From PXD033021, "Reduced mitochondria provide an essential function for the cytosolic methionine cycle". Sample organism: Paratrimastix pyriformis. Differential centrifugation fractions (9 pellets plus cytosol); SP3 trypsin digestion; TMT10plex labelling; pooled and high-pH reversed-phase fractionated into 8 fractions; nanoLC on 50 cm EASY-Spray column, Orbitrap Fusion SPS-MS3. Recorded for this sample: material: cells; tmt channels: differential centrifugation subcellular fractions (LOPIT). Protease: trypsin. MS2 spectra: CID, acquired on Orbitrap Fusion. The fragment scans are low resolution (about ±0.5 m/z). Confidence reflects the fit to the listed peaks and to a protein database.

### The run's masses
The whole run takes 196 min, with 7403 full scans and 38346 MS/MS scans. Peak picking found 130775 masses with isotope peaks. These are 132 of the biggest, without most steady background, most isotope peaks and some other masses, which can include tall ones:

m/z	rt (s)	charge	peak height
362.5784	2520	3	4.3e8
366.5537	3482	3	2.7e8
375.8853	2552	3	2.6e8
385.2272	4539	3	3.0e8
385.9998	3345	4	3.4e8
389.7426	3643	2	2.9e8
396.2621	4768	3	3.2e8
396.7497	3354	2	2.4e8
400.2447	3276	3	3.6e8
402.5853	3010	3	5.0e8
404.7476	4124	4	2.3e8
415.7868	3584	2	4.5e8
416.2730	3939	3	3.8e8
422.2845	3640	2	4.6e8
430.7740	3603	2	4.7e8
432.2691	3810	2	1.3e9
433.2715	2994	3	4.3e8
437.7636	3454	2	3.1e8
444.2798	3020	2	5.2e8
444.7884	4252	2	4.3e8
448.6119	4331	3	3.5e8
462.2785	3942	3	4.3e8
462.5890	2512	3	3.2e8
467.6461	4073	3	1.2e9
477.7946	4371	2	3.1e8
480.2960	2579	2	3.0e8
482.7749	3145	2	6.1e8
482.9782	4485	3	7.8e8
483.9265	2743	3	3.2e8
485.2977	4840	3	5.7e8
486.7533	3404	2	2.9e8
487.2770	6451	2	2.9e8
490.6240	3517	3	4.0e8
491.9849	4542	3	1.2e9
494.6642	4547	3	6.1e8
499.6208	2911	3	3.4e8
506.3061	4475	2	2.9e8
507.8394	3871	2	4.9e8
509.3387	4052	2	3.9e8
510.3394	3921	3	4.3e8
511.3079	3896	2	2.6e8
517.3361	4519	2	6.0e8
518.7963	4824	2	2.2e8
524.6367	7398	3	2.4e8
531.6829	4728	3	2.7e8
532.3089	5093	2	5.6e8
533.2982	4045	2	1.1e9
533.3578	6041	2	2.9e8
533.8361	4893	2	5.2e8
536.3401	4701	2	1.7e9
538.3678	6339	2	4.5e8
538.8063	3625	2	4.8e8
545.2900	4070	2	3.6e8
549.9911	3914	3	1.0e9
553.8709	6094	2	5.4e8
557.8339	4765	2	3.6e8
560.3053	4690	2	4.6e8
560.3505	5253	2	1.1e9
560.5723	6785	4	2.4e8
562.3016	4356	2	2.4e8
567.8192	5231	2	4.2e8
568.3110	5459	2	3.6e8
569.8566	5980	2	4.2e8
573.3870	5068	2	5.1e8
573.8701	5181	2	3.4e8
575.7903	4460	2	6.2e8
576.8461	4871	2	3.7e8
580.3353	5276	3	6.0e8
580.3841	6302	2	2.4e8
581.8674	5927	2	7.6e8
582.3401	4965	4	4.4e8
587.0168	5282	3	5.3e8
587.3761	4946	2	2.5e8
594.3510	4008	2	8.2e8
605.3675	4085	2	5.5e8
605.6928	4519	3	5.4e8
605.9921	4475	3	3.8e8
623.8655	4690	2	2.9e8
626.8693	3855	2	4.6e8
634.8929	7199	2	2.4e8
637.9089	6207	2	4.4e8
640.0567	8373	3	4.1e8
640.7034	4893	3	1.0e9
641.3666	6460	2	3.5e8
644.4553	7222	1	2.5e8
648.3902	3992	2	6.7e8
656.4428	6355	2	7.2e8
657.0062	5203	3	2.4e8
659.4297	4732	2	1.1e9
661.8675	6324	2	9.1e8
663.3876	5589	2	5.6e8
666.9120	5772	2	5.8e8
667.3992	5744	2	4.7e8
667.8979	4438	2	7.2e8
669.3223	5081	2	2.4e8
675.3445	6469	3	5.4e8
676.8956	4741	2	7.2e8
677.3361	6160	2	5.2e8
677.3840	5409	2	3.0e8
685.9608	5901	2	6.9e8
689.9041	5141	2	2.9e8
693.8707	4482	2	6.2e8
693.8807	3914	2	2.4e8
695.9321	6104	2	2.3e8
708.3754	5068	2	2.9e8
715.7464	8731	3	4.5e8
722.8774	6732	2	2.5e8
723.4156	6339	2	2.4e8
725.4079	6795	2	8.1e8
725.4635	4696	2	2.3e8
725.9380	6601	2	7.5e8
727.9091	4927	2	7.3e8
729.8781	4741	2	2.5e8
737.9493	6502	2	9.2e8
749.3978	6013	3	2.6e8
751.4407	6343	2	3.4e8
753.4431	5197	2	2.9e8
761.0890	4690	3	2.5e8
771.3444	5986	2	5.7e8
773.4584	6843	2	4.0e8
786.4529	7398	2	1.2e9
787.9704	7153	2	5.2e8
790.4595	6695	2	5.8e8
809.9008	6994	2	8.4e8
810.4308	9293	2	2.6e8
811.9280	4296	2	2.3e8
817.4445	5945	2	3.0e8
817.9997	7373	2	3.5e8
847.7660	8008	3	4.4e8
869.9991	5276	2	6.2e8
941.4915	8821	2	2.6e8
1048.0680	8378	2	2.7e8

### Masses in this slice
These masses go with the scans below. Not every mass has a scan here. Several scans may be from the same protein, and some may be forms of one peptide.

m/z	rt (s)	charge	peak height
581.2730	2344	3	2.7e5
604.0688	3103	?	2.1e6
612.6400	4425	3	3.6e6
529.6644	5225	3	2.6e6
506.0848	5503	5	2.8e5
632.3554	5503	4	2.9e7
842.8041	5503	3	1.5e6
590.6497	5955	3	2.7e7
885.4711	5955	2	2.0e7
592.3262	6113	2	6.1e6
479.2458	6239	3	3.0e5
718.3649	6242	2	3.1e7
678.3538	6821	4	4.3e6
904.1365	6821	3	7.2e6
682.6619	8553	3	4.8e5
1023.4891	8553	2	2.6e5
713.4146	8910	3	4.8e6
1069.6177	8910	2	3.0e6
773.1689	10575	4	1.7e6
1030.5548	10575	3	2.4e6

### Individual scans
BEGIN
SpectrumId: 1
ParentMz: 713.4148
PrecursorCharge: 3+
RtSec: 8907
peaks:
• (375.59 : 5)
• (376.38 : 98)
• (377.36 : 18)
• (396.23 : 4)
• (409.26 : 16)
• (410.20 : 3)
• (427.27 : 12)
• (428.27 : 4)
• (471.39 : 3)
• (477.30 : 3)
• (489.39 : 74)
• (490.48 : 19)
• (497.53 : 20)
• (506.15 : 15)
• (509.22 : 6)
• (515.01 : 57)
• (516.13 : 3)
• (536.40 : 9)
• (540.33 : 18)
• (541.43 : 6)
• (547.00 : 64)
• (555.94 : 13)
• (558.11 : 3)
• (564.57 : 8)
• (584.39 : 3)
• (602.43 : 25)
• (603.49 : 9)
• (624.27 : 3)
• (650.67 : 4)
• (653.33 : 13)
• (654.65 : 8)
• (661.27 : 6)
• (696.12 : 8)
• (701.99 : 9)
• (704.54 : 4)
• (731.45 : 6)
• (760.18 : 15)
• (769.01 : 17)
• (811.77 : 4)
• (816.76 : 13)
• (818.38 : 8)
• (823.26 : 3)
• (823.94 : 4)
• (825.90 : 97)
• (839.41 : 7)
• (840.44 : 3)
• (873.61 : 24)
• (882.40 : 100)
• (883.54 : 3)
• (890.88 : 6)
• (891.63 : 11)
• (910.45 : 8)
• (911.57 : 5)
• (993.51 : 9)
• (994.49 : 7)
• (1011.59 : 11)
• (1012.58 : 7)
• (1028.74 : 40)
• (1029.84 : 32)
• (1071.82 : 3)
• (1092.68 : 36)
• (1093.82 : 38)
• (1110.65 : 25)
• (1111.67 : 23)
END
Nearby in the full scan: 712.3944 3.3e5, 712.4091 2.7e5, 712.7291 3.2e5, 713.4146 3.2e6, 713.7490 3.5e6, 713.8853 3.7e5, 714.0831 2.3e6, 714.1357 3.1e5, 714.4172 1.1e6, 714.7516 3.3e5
Peptide candidates:
  NPLALDSGAATVPLSELLK(+229.16) - 0.99
Peaks accounted for:
882.40  b18++
376.38  y1+
825.90  b17++
489.39  y2+
547.00  b12-H2O++
515.01  y7++
1028.74  y7+
1029.84  y7+ isotope
602.43  y3+
1110.65  b12+
497.53  b11-H2O++
490.48  y2+ isotope
377.36  y1+ isotope
769.01  b16++
760.18  b16-H2O++
555.94  b12++
1011.59  b11+
993.51  b11-H2O+
603.49  y3+ isotope
564.57  y8++
910.45  b10+
839.41  b9+
994.49  b11-H2O+ isotope
731.45  y4+
509.22  b5+
911.57  b10+ isotope
704.54  b15++
650.67  y10++
396.23  b4+
471.39  y2-H2O+
624.27  b6+
840.44  b9+ isotope

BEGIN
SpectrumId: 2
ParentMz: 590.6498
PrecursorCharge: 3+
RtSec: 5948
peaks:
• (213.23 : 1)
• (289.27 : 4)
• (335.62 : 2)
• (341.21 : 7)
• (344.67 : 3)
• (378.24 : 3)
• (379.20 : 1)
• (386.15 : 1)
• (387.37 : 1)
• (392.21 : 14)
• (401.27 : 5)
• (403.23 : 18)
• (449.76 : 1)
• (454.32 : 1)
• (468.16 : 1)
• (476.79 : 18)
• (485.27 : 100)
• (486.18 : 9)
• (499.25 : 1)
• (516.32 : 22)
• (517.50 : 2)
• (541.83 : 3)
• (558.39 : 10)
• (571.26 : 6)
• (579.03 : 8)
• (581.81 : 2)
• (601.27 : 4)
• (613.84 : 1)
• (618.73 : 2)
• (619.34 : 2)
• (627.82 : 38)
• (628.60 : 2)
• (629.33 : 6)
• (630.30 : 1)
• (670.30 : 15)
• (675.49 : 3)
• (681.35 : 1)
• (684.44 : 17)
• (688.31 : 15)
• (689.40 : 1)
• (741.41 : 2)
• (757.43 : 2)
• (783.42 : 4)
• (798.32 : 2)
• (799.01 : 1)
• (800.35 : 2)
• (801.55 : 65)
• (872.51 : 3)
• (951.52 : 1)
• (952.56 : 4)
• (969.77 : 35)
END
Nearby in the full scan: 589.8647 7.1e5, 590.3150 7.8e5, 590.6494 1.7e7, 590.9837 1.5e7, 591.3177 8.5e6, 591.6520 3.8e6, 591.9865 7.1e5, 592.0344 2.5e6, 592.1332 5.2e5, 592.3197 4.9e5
Peptide candidates:
  (+229.16)-ANADSLPDQLLNNR - 0.99
Peaks accounted for:
485.27  y8++
801.55  b6+
627.82  b10++
969.77  y8+
516.32  y4+
403.23  y3+
684.44  b11++
688.31  b5+
670.30  b5-H2O+
629.33  y5+
571.26  b9++
952.56  y8-NH3+
289.27  y2+
783.42  b6-H2O+
601.27  b4+
541.83  y9++
872.51  y7+
675.49  b11-H2O++
757.43  y6+
741.41  b12++
517.50  y4+ isotope
689.40  b5+ isotope
630.30  y5+ isotope

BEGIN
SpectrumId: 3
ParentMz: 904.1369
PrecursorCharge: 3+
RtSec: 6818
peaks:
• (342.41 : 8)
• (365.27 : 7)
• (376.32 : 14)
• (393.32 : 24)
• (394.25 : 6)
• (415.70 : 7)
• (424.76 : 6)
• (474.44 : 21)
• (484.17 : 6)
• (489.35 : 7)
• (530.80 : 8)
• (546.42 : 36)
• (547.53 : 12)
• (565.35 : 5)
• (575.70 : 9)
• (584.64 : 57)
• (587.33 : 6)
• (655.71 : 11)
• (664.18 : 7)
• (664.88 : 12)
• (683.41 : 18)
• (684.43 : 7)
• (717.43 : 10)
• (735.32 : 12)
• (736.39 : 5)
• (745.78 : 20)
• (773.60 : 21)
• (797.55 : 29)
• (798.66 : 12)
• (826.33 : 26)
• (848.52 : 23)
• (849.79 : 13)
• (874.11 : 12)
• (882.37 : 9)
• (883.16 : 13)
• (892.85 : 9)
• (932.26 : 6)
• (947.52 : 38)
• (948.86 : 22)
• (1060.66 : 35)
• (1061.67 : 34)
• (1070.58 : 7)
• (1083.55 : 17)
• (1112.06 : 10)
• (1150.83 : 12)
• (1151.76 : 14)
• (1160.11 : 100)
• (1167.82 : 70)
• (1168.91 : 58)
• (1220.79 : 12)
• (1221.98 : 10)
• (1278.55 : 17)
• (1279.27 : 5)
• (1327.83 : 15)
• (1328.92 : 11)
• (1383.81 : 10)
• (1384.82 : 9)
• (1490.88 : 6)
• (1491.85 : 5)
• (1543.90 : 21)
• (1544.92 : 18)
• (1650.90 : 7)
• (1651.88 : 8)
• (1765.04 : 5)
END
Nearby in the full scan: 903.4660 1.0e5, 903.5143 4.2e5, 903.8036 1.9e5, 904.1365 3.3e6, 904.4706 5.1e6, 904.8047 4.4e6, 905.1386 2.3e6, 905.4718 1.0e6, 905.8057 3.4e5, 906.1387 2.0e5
Peptide candidates:
  (+229.16)-YPGTSLVIC(+57.02)YC(+57.02)PC(+57.02)INHGLK(+229.16) - 0.99
Peaks accounted for:
1167.82  y8+
1168.91  y8+ isotope
584.64  y8++
947.52  b7+
546.42  y3+
1060.66  b8+
797.55  y5+
826.33  y11++
393.32  b1+
848.52  b6+
474.44  b7++
773.60  y18+++
1543.90  b11+
745.78  y10++
1544.92  b11+ isotope
683.41  y4+ or b10-H2O++
1327.83  y9+
376.32  y1+
735.32  b5+ or y17-H2O+++
547.53  y3+ isotope
798.66  y5+ isotope
1220.79  b9+
1328.92  y9+ isotope
717.43  b5-H2O+
1383.81  b10+
1221.98  b9+ isotope
1384.82  b10+ isotope
882.37  y12++
342.41  y4++
1651.88  y11+ isotope
365.27  a1+
489.35  y2+
1070.58  y7+
1650.90  y11+
1490.88  y10+
424.76  b6++
932.26  y13++
394.25  b1+ isotope
1491.85  y10+ isotope

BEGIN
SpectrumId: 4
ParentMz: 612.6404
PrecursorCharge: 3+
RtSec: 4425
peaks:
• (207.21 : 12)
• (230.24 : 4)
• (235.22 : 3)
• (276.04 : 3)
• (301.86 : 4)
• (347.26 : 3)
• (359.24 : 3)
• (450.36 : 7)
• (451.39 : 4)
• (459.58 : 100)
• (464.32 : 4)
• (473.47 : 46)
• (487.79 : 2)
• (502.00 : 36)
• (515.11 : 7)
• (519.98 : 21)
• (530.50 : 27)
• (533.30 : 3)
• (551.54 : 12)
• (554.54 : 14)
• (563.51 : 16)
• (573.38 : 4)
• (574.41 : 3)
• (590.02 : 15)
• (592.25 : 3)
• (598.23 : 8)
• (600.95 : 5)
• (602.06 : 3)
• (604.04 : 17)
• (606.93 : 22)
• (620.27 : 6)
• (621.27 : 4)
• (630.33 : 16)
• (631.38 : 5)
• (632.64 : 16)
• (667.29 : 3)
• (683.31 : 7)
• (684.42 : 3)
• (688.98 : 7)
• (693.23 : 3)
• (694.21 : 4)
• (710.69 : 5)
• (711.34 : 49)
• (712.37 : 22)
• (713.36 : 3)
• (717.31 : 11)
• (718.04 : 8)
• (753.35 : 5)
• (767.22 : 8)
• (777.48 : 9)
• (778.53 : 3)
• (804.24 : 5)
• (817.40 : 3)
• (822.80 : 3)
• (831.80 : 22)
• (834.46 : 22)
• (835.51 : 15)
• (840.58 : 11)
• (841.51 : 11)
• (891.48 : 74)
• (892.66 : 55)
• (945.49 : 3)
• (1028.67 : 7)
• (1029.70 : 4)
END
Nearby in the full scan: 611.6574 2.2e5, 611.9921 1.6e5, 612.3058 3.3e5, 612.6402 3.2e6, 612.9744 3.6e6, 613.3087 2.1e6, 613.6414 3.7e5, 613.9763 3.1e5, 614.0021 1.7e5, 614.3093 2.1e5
Peptide candidates:
  (+229.16)-YGTC(+57.02)PHGGFGLGVER - 0.99
Peaks accounted for:
891.48  y9+
711.34  b4+
473.47  b6++
502.00  b7++
530.50  b8++
834.46  y8+
831.80  b14++
712.37  b4+ isotope
606.93  prec-H2O+++
604.04  b9++
563.51  y11++
632.64  b10++
630.33  y6+
835.51  y8+ isotope
554.54  y11-H2O++
717.31  b12++
777.48  y7+
1028.67  y10+
688.98  b11++
683.31  a4+
450.36  b2+
631.38  y6+ isotope
1029.70  y10+ isotope
573.38  y5+
778.53  y7+ isotope
533.30  b3-H2O+
945.49  b6+
817.40  y8-NH3+

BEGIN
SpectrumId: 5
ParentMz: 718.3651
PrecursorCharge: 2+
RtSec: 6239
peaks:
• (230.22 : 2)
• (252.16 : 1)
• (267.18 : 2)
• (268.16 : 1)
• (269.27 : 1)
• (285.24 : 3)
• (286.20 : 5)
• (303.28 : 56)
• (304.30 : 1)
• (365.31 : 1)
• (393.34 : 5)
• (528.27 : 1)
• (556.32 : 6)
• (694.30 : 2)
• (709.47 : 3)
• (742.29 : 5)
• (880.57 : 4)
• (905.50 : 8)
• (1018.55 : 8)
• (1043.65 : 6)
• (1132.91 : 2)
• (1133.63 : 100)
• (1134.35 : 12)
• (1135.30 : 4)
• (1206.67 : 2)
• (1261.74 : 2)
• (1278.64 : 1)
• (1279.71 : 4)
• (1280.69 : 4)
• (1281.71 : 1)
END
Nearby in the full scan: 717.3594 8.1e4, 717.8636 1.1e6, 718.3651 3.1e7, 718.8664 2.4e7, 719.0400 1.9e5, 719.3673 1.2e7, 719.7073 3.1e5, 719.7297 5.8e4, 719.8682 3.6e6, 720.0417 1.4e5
Peptide candidates:
  (+229.16)-YYWYIDQR - 0.99
Peaks accounted for:
1133.63  b6+
303.28  y2+
905.50  b4+
1018.55  b5+
1043.65  y7+
556.32  b2+
286.20  y2-NH3+
393.34  b1+
880.57  y6+
285.24  y2-H2O+
709.47  prec-H2O++
1261.74  b7+
694.30  y5+
365.31  a1+

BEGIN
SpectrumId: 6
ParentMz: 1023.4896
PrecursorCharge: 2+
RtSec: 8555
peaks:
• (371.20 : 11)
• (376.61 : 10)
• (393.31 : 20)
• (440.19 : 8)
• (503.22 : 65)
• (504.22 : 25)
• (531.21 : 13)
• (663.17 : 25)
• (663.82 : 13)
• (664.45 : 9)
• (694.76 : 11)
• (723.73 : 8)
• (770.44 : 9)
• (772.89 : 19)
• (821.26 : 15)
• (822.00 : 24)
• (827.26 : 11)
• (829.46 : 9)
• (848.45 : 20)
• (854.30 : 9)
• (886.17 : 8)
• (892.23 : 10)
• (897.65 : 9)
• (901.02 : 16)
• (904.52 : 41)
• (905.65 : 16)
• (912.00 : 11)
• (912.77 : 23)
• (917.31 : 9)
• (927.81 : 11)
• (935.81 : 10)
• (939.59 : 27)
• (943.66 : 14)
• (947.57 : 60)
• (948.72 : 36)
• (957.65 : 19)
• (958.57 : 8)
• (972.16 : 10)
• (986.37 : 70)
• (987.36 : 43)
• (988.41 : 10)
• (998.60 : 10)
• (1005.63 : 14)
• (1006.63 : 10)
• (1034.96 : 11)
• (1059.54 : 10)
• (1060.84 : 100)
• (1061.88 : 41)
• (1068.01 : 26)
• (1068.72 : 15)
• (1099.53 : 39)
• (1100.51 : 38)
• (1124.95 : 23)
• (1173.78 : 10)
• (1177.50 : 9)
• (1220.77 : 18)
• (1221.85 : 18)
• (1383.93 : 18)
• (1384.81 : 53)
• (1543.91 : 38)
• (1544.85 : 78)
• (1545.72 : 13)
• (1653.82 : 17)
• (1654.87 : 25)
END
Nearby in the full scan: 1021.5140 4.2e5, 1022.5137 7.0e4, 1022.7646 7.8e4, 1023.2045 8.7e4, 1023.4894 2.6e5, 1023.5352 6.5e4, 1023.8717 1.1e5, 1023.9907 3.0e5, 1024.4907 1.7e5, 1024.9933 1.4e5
Against scan 3, this peptide measures about 664.42 Da lighter. The peaks in common include that scan's b1+, b6+, b7+, b8+, b9+, b10+ and b11+. Shifted by that mass: scan 3's y8+ to 503.22 (y4+ here), y9+ to 663.17 (y5+ here), y11+ to 986.37 (y7+ here).
Peptide candidates:
  (+229.16)-YPGTSLVIC(+57.02)YC(+57.02)PC(+57.02)IN - 0.99
Peaks accounted for:
1060.84  b8+
986.37  y7+
503.22  y4+
947.57  b7+
987.36  y7+ isotope
1061.88  b8+ isotope
1099.53  y8+
1543.91  b11+
948.72  b7+ isotope
663.17  y5+
504.22  y4+ isotope
393.31  b1+
848.45  b6+
1383.93  b10+
1220.77  b9+
1653.82  y14+

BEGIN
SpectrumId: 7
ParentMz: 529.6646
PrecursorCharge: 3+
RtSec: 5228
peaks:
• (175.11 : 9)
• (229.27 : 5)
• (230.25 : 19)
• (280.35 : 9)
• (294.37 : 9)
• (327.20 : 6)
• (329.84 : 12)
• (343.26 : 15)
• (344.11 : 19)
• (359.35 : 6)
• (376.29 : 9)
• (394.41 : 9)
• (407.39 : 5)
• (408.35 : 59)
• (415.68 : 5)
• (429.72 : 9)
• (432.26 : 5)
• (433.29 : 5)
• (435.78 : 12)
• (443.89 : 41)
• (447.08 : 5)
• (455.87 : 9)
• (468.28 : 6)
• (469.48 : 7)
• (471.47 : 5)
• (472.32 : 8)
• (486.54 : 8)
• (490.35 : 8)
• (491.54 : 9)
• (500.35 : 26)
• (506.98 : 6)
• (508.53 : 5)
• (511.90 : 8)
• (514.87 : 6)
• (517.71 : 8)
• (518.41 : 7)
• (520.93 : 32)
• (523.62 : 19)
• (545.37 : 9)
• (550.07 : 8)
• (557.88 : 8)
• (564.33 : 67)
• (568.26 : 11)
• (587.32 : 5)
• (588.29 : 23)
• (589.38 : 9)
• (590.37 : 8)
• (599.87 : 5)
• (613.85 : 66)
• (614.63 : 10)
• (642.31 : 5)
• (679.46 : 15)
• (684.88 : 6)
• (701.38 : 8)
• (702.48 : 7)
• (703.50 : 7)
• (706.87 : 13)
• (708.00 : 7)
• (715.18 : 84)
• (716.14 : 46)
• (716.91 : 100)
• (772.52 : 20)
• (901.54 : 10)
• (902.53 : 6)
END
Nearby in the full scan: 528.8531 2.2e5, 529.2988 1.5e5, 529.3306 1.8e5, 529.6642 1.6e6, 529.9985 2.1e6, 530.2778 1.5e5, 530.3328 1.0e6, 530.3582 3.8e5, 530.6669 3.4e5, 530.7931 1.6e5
Peptide candidates:
  (+229.16)-K(+229.16)VEAIGAVWR - 0.99
Peaks accounted for:
564.33  b7++
613.85  b8++
408.35  b3++
443.89  b4++
500.35  b5++
588.29  y5+
772.52  y7+
344.11  b2++ or y2-NH3+
706.87  b9++
901.54  y8+
294.37  b1++
175.11  y1+
589.38  y5+ isotope
701.38  y6+
902.53  y8+ isotope
587.32  b1+

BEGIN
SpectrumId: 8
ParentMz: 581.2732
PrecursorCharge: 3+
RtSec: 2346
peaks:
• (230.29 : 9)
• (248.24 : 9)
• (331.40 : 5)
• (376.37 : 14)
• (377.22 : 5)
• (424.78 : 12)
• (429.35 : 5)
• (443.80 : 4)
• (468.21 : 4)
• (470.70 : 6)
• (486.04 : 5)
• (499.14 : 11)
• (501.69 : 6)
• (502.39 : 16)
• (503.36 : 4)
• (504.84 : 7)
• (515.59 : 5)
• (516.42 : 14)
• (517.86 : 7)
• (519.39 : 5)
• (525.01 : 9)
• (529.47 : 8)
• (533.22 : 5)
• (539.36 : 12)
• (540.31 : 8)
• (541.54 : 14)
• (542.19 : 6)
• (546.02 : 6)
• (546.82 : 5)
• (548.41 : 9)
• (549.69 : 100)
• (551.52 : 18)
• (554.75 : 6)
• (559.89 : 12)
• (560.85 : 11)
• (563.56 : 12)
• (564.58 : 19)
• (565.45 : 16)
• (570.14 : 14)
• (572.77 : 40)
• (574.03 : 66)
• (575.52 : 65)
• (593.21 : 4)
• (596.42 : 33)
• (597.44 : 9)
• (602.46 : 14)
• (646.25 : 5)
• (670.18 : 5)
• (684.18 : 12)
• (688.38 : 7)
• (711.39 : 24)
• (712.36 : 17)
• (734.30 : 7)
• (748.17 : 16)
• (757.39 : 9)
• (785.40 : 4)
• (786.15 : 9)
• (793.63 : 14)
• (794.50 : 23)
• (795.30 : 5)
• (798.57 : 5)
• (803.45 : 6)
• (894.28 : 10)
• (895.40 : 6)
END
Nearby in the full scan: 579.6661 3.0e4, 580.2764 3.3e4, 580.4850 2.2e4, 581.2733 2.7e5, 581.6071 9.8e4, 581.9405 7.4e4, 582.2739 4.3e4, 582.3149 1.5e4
Peptide candidates:
  (+229.16)-ENTC(+57.02)C(+57.02)HDGYK(+229.16) - 0.99
Peaks accounted for:
574.03  b7++
575.52  prec-H2O+++
596.42  y3+
711.39  y4+
602.46  b8++
516.42  b6++
376.37  y1+
424.78  y5++
539.36  y2+
894.28  b5+
597.44  y3+ isotope
504.84  y6++
734.30  b4+
895.40  b5+ isotope

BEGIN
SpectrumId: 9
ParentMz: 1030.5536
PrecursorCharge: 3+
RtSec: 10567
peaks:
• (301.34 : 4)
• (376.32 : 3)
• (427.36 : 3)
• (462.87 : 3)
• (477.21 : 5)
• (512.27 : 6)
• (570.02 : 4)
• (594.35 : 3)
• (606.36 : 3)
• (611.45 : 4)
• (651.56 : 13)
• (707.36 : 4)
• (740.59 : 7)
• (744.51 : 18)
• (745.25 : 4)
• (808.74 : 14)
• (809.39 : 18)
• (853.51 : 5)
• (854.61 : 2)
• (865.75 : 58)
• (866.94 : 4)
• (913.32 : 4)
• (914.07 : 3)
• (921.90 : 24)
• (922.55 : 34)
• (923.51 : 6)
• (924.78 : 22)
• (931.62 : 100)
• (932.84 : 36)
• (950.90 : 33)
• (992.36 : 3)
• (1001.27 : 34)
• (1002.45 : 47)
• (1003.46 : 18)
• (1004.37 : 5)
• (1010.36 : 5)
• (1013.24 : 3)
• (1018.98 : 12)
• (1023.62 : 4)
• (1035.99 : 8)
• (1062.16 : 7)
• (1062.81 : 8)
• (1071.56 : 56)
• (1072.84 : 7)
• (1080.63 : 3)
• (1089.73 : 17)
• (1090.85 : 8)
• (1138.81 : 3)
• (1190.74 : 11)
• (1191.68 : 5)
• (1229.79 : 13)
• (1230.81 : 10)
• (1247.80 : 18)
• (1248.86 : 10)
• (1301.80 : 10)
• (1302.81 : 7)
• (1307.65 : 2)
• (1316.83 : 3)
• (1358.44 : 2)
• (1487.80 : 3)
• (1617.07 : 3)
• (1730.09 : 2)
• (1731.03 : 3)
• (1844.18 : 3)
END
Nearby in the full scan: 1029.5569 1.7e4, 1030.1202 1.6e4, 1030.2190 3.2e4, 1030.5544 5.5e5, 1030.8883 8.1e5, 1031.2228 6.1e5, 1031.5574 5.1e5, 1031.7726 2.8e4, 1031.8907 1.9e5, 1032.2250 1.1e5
Peptide candidates:
  (+229.16)-APGGVELAVDYWELIGTSAPDLETK(+229.16) - 0.99
Peaks accounted for:
931.62  y6+
865.75  b14++
1001.27  b17++
950.90  b16++
921.90  b15++
924.78  b8+
744.51  b12++
1247.80  y10+
809.39  b13++
1089.73  y8+
651.56  b11++
1229.79  y10-H2O+
1190.74  y9+
1230.81  y10-H2O+ isotope
1248.86  y10+ isotope
1301.80  b11+
1035.99  b18-H2O++ or b18-NH3++
1090.85  y8+ isotope
740.59  b6+
1302.81  b11+ isotope
853.51  b7+
1191.68  y9+ isotope
301.34  b1+
611.45  b5+
1023.62  b9+
913.32  b15-H2O++
1731.03  b14+ isotope
462.87  b8++
992.36  b17-H2O++
1138.81  b10+
427.36  a3+
376.32  y1+
1487.80  b12+
606.36  y3+
1730.09  b14+
854.61  b7+ isotope

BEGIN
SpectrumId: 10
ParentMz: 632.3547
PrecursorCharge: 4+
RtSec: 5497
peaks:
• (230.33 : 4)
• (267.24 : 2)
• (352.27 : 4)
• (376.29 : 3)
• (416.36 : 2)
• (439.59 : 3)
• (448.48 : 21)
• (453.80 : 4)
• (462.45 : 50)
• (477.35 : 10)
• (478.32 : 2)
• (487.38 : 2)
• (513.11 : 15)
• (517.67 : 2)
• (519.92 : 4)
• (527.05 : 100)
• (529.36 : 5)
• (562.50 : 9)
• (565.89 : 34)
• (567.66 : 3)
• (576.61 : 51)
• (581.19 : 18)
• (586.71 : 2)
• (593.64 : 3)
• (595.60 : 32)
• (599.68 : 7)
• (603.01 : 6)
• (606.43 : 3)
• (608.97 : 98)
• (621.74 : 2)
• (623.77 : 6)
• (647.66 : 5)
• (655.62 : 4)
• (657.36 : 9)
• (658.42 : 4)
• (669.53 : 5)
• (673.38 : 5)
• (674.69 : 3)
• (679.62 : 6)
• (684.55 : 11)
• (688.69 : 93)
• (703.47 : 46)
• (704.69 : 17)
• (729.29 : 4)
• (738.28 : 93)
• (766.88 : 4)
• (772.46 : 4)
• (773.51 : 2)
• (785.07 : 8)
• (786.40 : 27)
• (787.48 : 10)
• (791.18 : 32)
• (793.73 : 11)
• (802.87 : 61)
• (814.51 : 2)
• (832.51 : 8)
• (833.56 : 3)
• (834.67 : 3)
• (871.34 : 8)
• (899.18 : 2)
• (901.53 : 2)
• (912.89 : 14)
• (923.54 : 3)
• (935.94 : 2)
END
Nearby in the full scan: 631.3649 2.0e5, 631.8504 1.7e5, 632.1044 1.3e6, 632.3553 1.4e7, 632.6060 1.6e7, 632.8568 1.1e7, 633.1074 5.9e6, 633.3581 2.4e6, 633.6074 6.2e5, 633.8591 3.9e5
Peptide candidates:
  (+229.16)-WLQEHEVWK(+229.16)EPETK(+229.16) - 0.99
Peaks accounted for:
527.05  b6++
608.97  b10+++
688.69  y7++
738.28  y8++
802.87  y9++
576.61  b7++
462.45  b5++
703.47  y4+
565.89  b9+++
595.60  y6++
786.40  b4+
581.19  y10+++
912.89  b10++
787.48  b4+ isotope
477.35  y2+
657.36  b3+
832.51  y5+
871.34  y10++
529.36  b2+
669.53  b8++
658.42  b3+ isotope
352.27  y4++
376.29  y1+
606.43  y3+
833.56  y5+ isotope
923.54  b5+
814.51  y5-H2O+
416.36  b1+
478.32  y2+ isotope

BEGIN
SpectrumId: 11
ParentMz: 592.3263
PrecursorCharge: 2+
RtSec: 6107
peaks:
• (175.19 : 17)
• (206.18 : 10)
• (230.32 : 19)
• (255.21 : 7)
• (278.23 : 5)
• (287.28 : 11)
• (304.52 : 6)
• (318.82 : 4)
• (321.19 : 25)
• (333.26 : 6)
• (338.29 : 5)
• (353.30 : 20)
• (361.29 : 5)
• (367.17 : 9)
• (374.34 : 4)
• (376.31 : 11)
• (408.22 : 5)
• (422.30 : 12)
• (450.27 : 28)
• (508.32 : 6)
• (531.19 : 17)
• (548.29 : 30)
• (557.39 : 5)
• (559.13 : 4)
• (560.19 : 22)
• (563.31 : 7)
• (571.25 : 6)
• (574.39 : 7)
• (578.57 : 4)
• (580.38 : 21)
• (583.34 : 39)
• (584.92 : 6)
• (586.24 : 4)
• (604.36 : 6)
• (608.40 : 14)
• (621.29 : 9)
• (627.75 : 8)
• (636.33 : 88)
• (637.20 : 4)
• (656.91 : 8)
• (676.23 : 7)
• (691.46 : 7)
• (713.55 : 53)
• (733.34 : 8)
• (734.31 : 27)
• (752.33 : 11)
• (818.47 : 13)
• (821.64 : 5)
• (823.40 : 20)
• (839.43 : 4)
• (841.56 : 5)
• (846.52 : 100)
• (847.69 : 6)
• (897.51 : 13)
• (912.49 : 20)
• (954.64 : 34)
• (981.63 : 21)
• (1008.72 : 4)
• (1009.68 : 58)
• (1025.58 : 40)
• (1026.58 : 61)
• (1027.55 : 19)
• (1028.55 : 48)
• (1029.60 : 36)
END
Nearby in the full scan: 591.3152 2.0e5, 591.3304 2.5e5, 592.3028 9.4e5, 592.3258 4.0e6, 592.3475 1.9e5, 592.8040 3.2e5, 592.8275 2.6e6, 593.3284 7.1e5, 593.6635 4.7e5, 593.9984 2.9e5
Peptide candidates:
  (+229.16)-GYWPLYR - 0.99
Peaks accounted for:
846.52  b5+
636.33  b3+
1009.68  b6+
583.34  prec-H2O++
548.29  y4+
450.27  b2+
734.31  y5+
321.19  y2-NH3+
175.19  y1+
608.40  a3+
818.47  a5+
897.51  y6+
422.30  a2+
287.28  b1+
733.34  b4+
847.69  b5+ isotope
338.29  y2+
637.20  b3+ isotope

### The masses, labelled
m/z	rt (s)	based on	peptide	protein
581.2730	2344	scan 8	(+229.16)-ENTC(+57.02)C(+57.02)HDGYK(+229.16)	N-glycosylase/DNA lyase (A0ABQ8UPA4)
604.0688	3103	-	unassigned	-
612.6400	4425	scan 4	(+229.16)-YGTC(+57.02)PHGGFGLGVER	asparagine--tRNA ligase (A0ABQ8UDE5)
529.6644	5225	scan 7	(+229.16)-K(+229.16)VEAIGAVWR	N-glycosylase/DNA lyase (A0ABQ8UPA4)
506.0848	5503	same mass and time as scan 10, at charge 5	(+229.16)-WLQEHEVWK(+229.16)EPETK(+229.16)	asparagine--tRNA ligase (A0ABQ8UDE5)
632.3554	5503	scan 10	(+229.16)-WLQEHEVWK(+229.16)EPETK(+229.16)	asparagine--tRNA ligase (A0ABQ8UDE5)
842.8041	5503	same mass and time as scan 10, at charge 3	(+229.16)-WLQEHEVWK(+229.16)EPETK(+229.16)	asparagine--tRNA ligase (A0ABQ8UDE5)
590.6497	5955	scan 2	(+229.16)-ANADSLPDQLLNNR	asparagine--tRNA ligase (A0ABQ8UDE5)
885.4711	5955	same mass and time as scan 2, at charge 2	(+229.16)-ANADSLPDQLLNNR	asparagine--tRNA ligase (A0ABQ8UDE5)
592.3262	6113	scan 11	(+229.16)-GYWPLYR	Pyruvate:ferredoxin oxidoreductase (A0ABQ8U3Y7)
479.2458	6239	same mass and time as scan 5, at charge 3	(+229.16)-YYWYIDQR	asparagine--tRNA ligase (A0ABQ8UDE5)
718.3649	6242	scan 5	(+229.16)-YYWYIDQR	asparagine--tRNA ligase (A0ABQ8UDE5)
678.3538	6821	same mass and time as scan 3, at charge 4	(+229.16)-YPGTSLVIC(+57.02)YC(+57.02)PC(+57.02)INHGLK(+229.16)	Pyruvate:ferredoxin oxidoreductase (A0ABQ8U3Y7)
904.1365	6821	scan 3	(+229.16)-YPGTSLVIC(+57.02)YC(+57.02)PC(+57.02)INHGLK(+229.16)	Pyruvate:ferredoxin oxidoreductase (A0ABQ8U3Y7)
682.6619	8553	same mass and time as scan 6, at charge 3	(+229.16)-YPGTSLVIC(+57.02)YC(+57.02)PC(+57.02)IN	Pyruvate:ferredoxin oxidoreductase (A0ABQ8U3Y7)
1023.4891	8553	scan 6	(+229.16)-YPGTSLVIC(+57.02)YC(+57.02)PC(+57.02)IN	Pyruvate:ferredoxin oxidoreductase (A0ABQ8U3Y7)
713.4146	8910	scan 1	NPLALDSGAATVPLSELLK(+229.16)	Pyruvate:ferredoxin oxidoreductase (A0ABQ8U3Y7)
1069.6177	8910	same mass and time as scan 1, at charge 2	NPLALDSGAATVPLSELLK(+229.16)	Pyruvate:ferredoxin oxidoreductase (A0ABQ8U3Y7)
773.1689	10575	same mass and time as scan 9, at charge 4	(+229.16)-APGGVELAVDYWELIGTSAPDLETK(+229.16)	asparagine--tRNA ligase (A0ABQ8UDE5)
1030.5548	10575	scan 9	(+229.16)-APGGVELAVDYWELIGTSAPDLETK(+229.16)	asparagine--tRNA ligase (A0ABQ8UDE5)

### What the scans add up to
- Scans 1, 3, 6 and 11: 4 peptides of Pyruvate:ferredoxin oxidoreductase (PAPYR_13313, A0ABQ8U3Y7). These scans cover residues 33-51, 68-74 and 85-103 of its 162 residues.
- Scans 2, 4, 5, 9 and 10: 5 peptides of asparagine--tRNA ligase (PAPYR_7293, A0ABQ8UDE5). These scans cover residues 186-224, 389-402, 491-498 and 500-514 of its 540 residues.
- Scans 7 and 8: 2 peptides of N-glycosylase/DNA lyase (PAPYR_4257, A0ABQ8UPA4). These scans cover residues 106-115 and 208-217 of its 219 residues.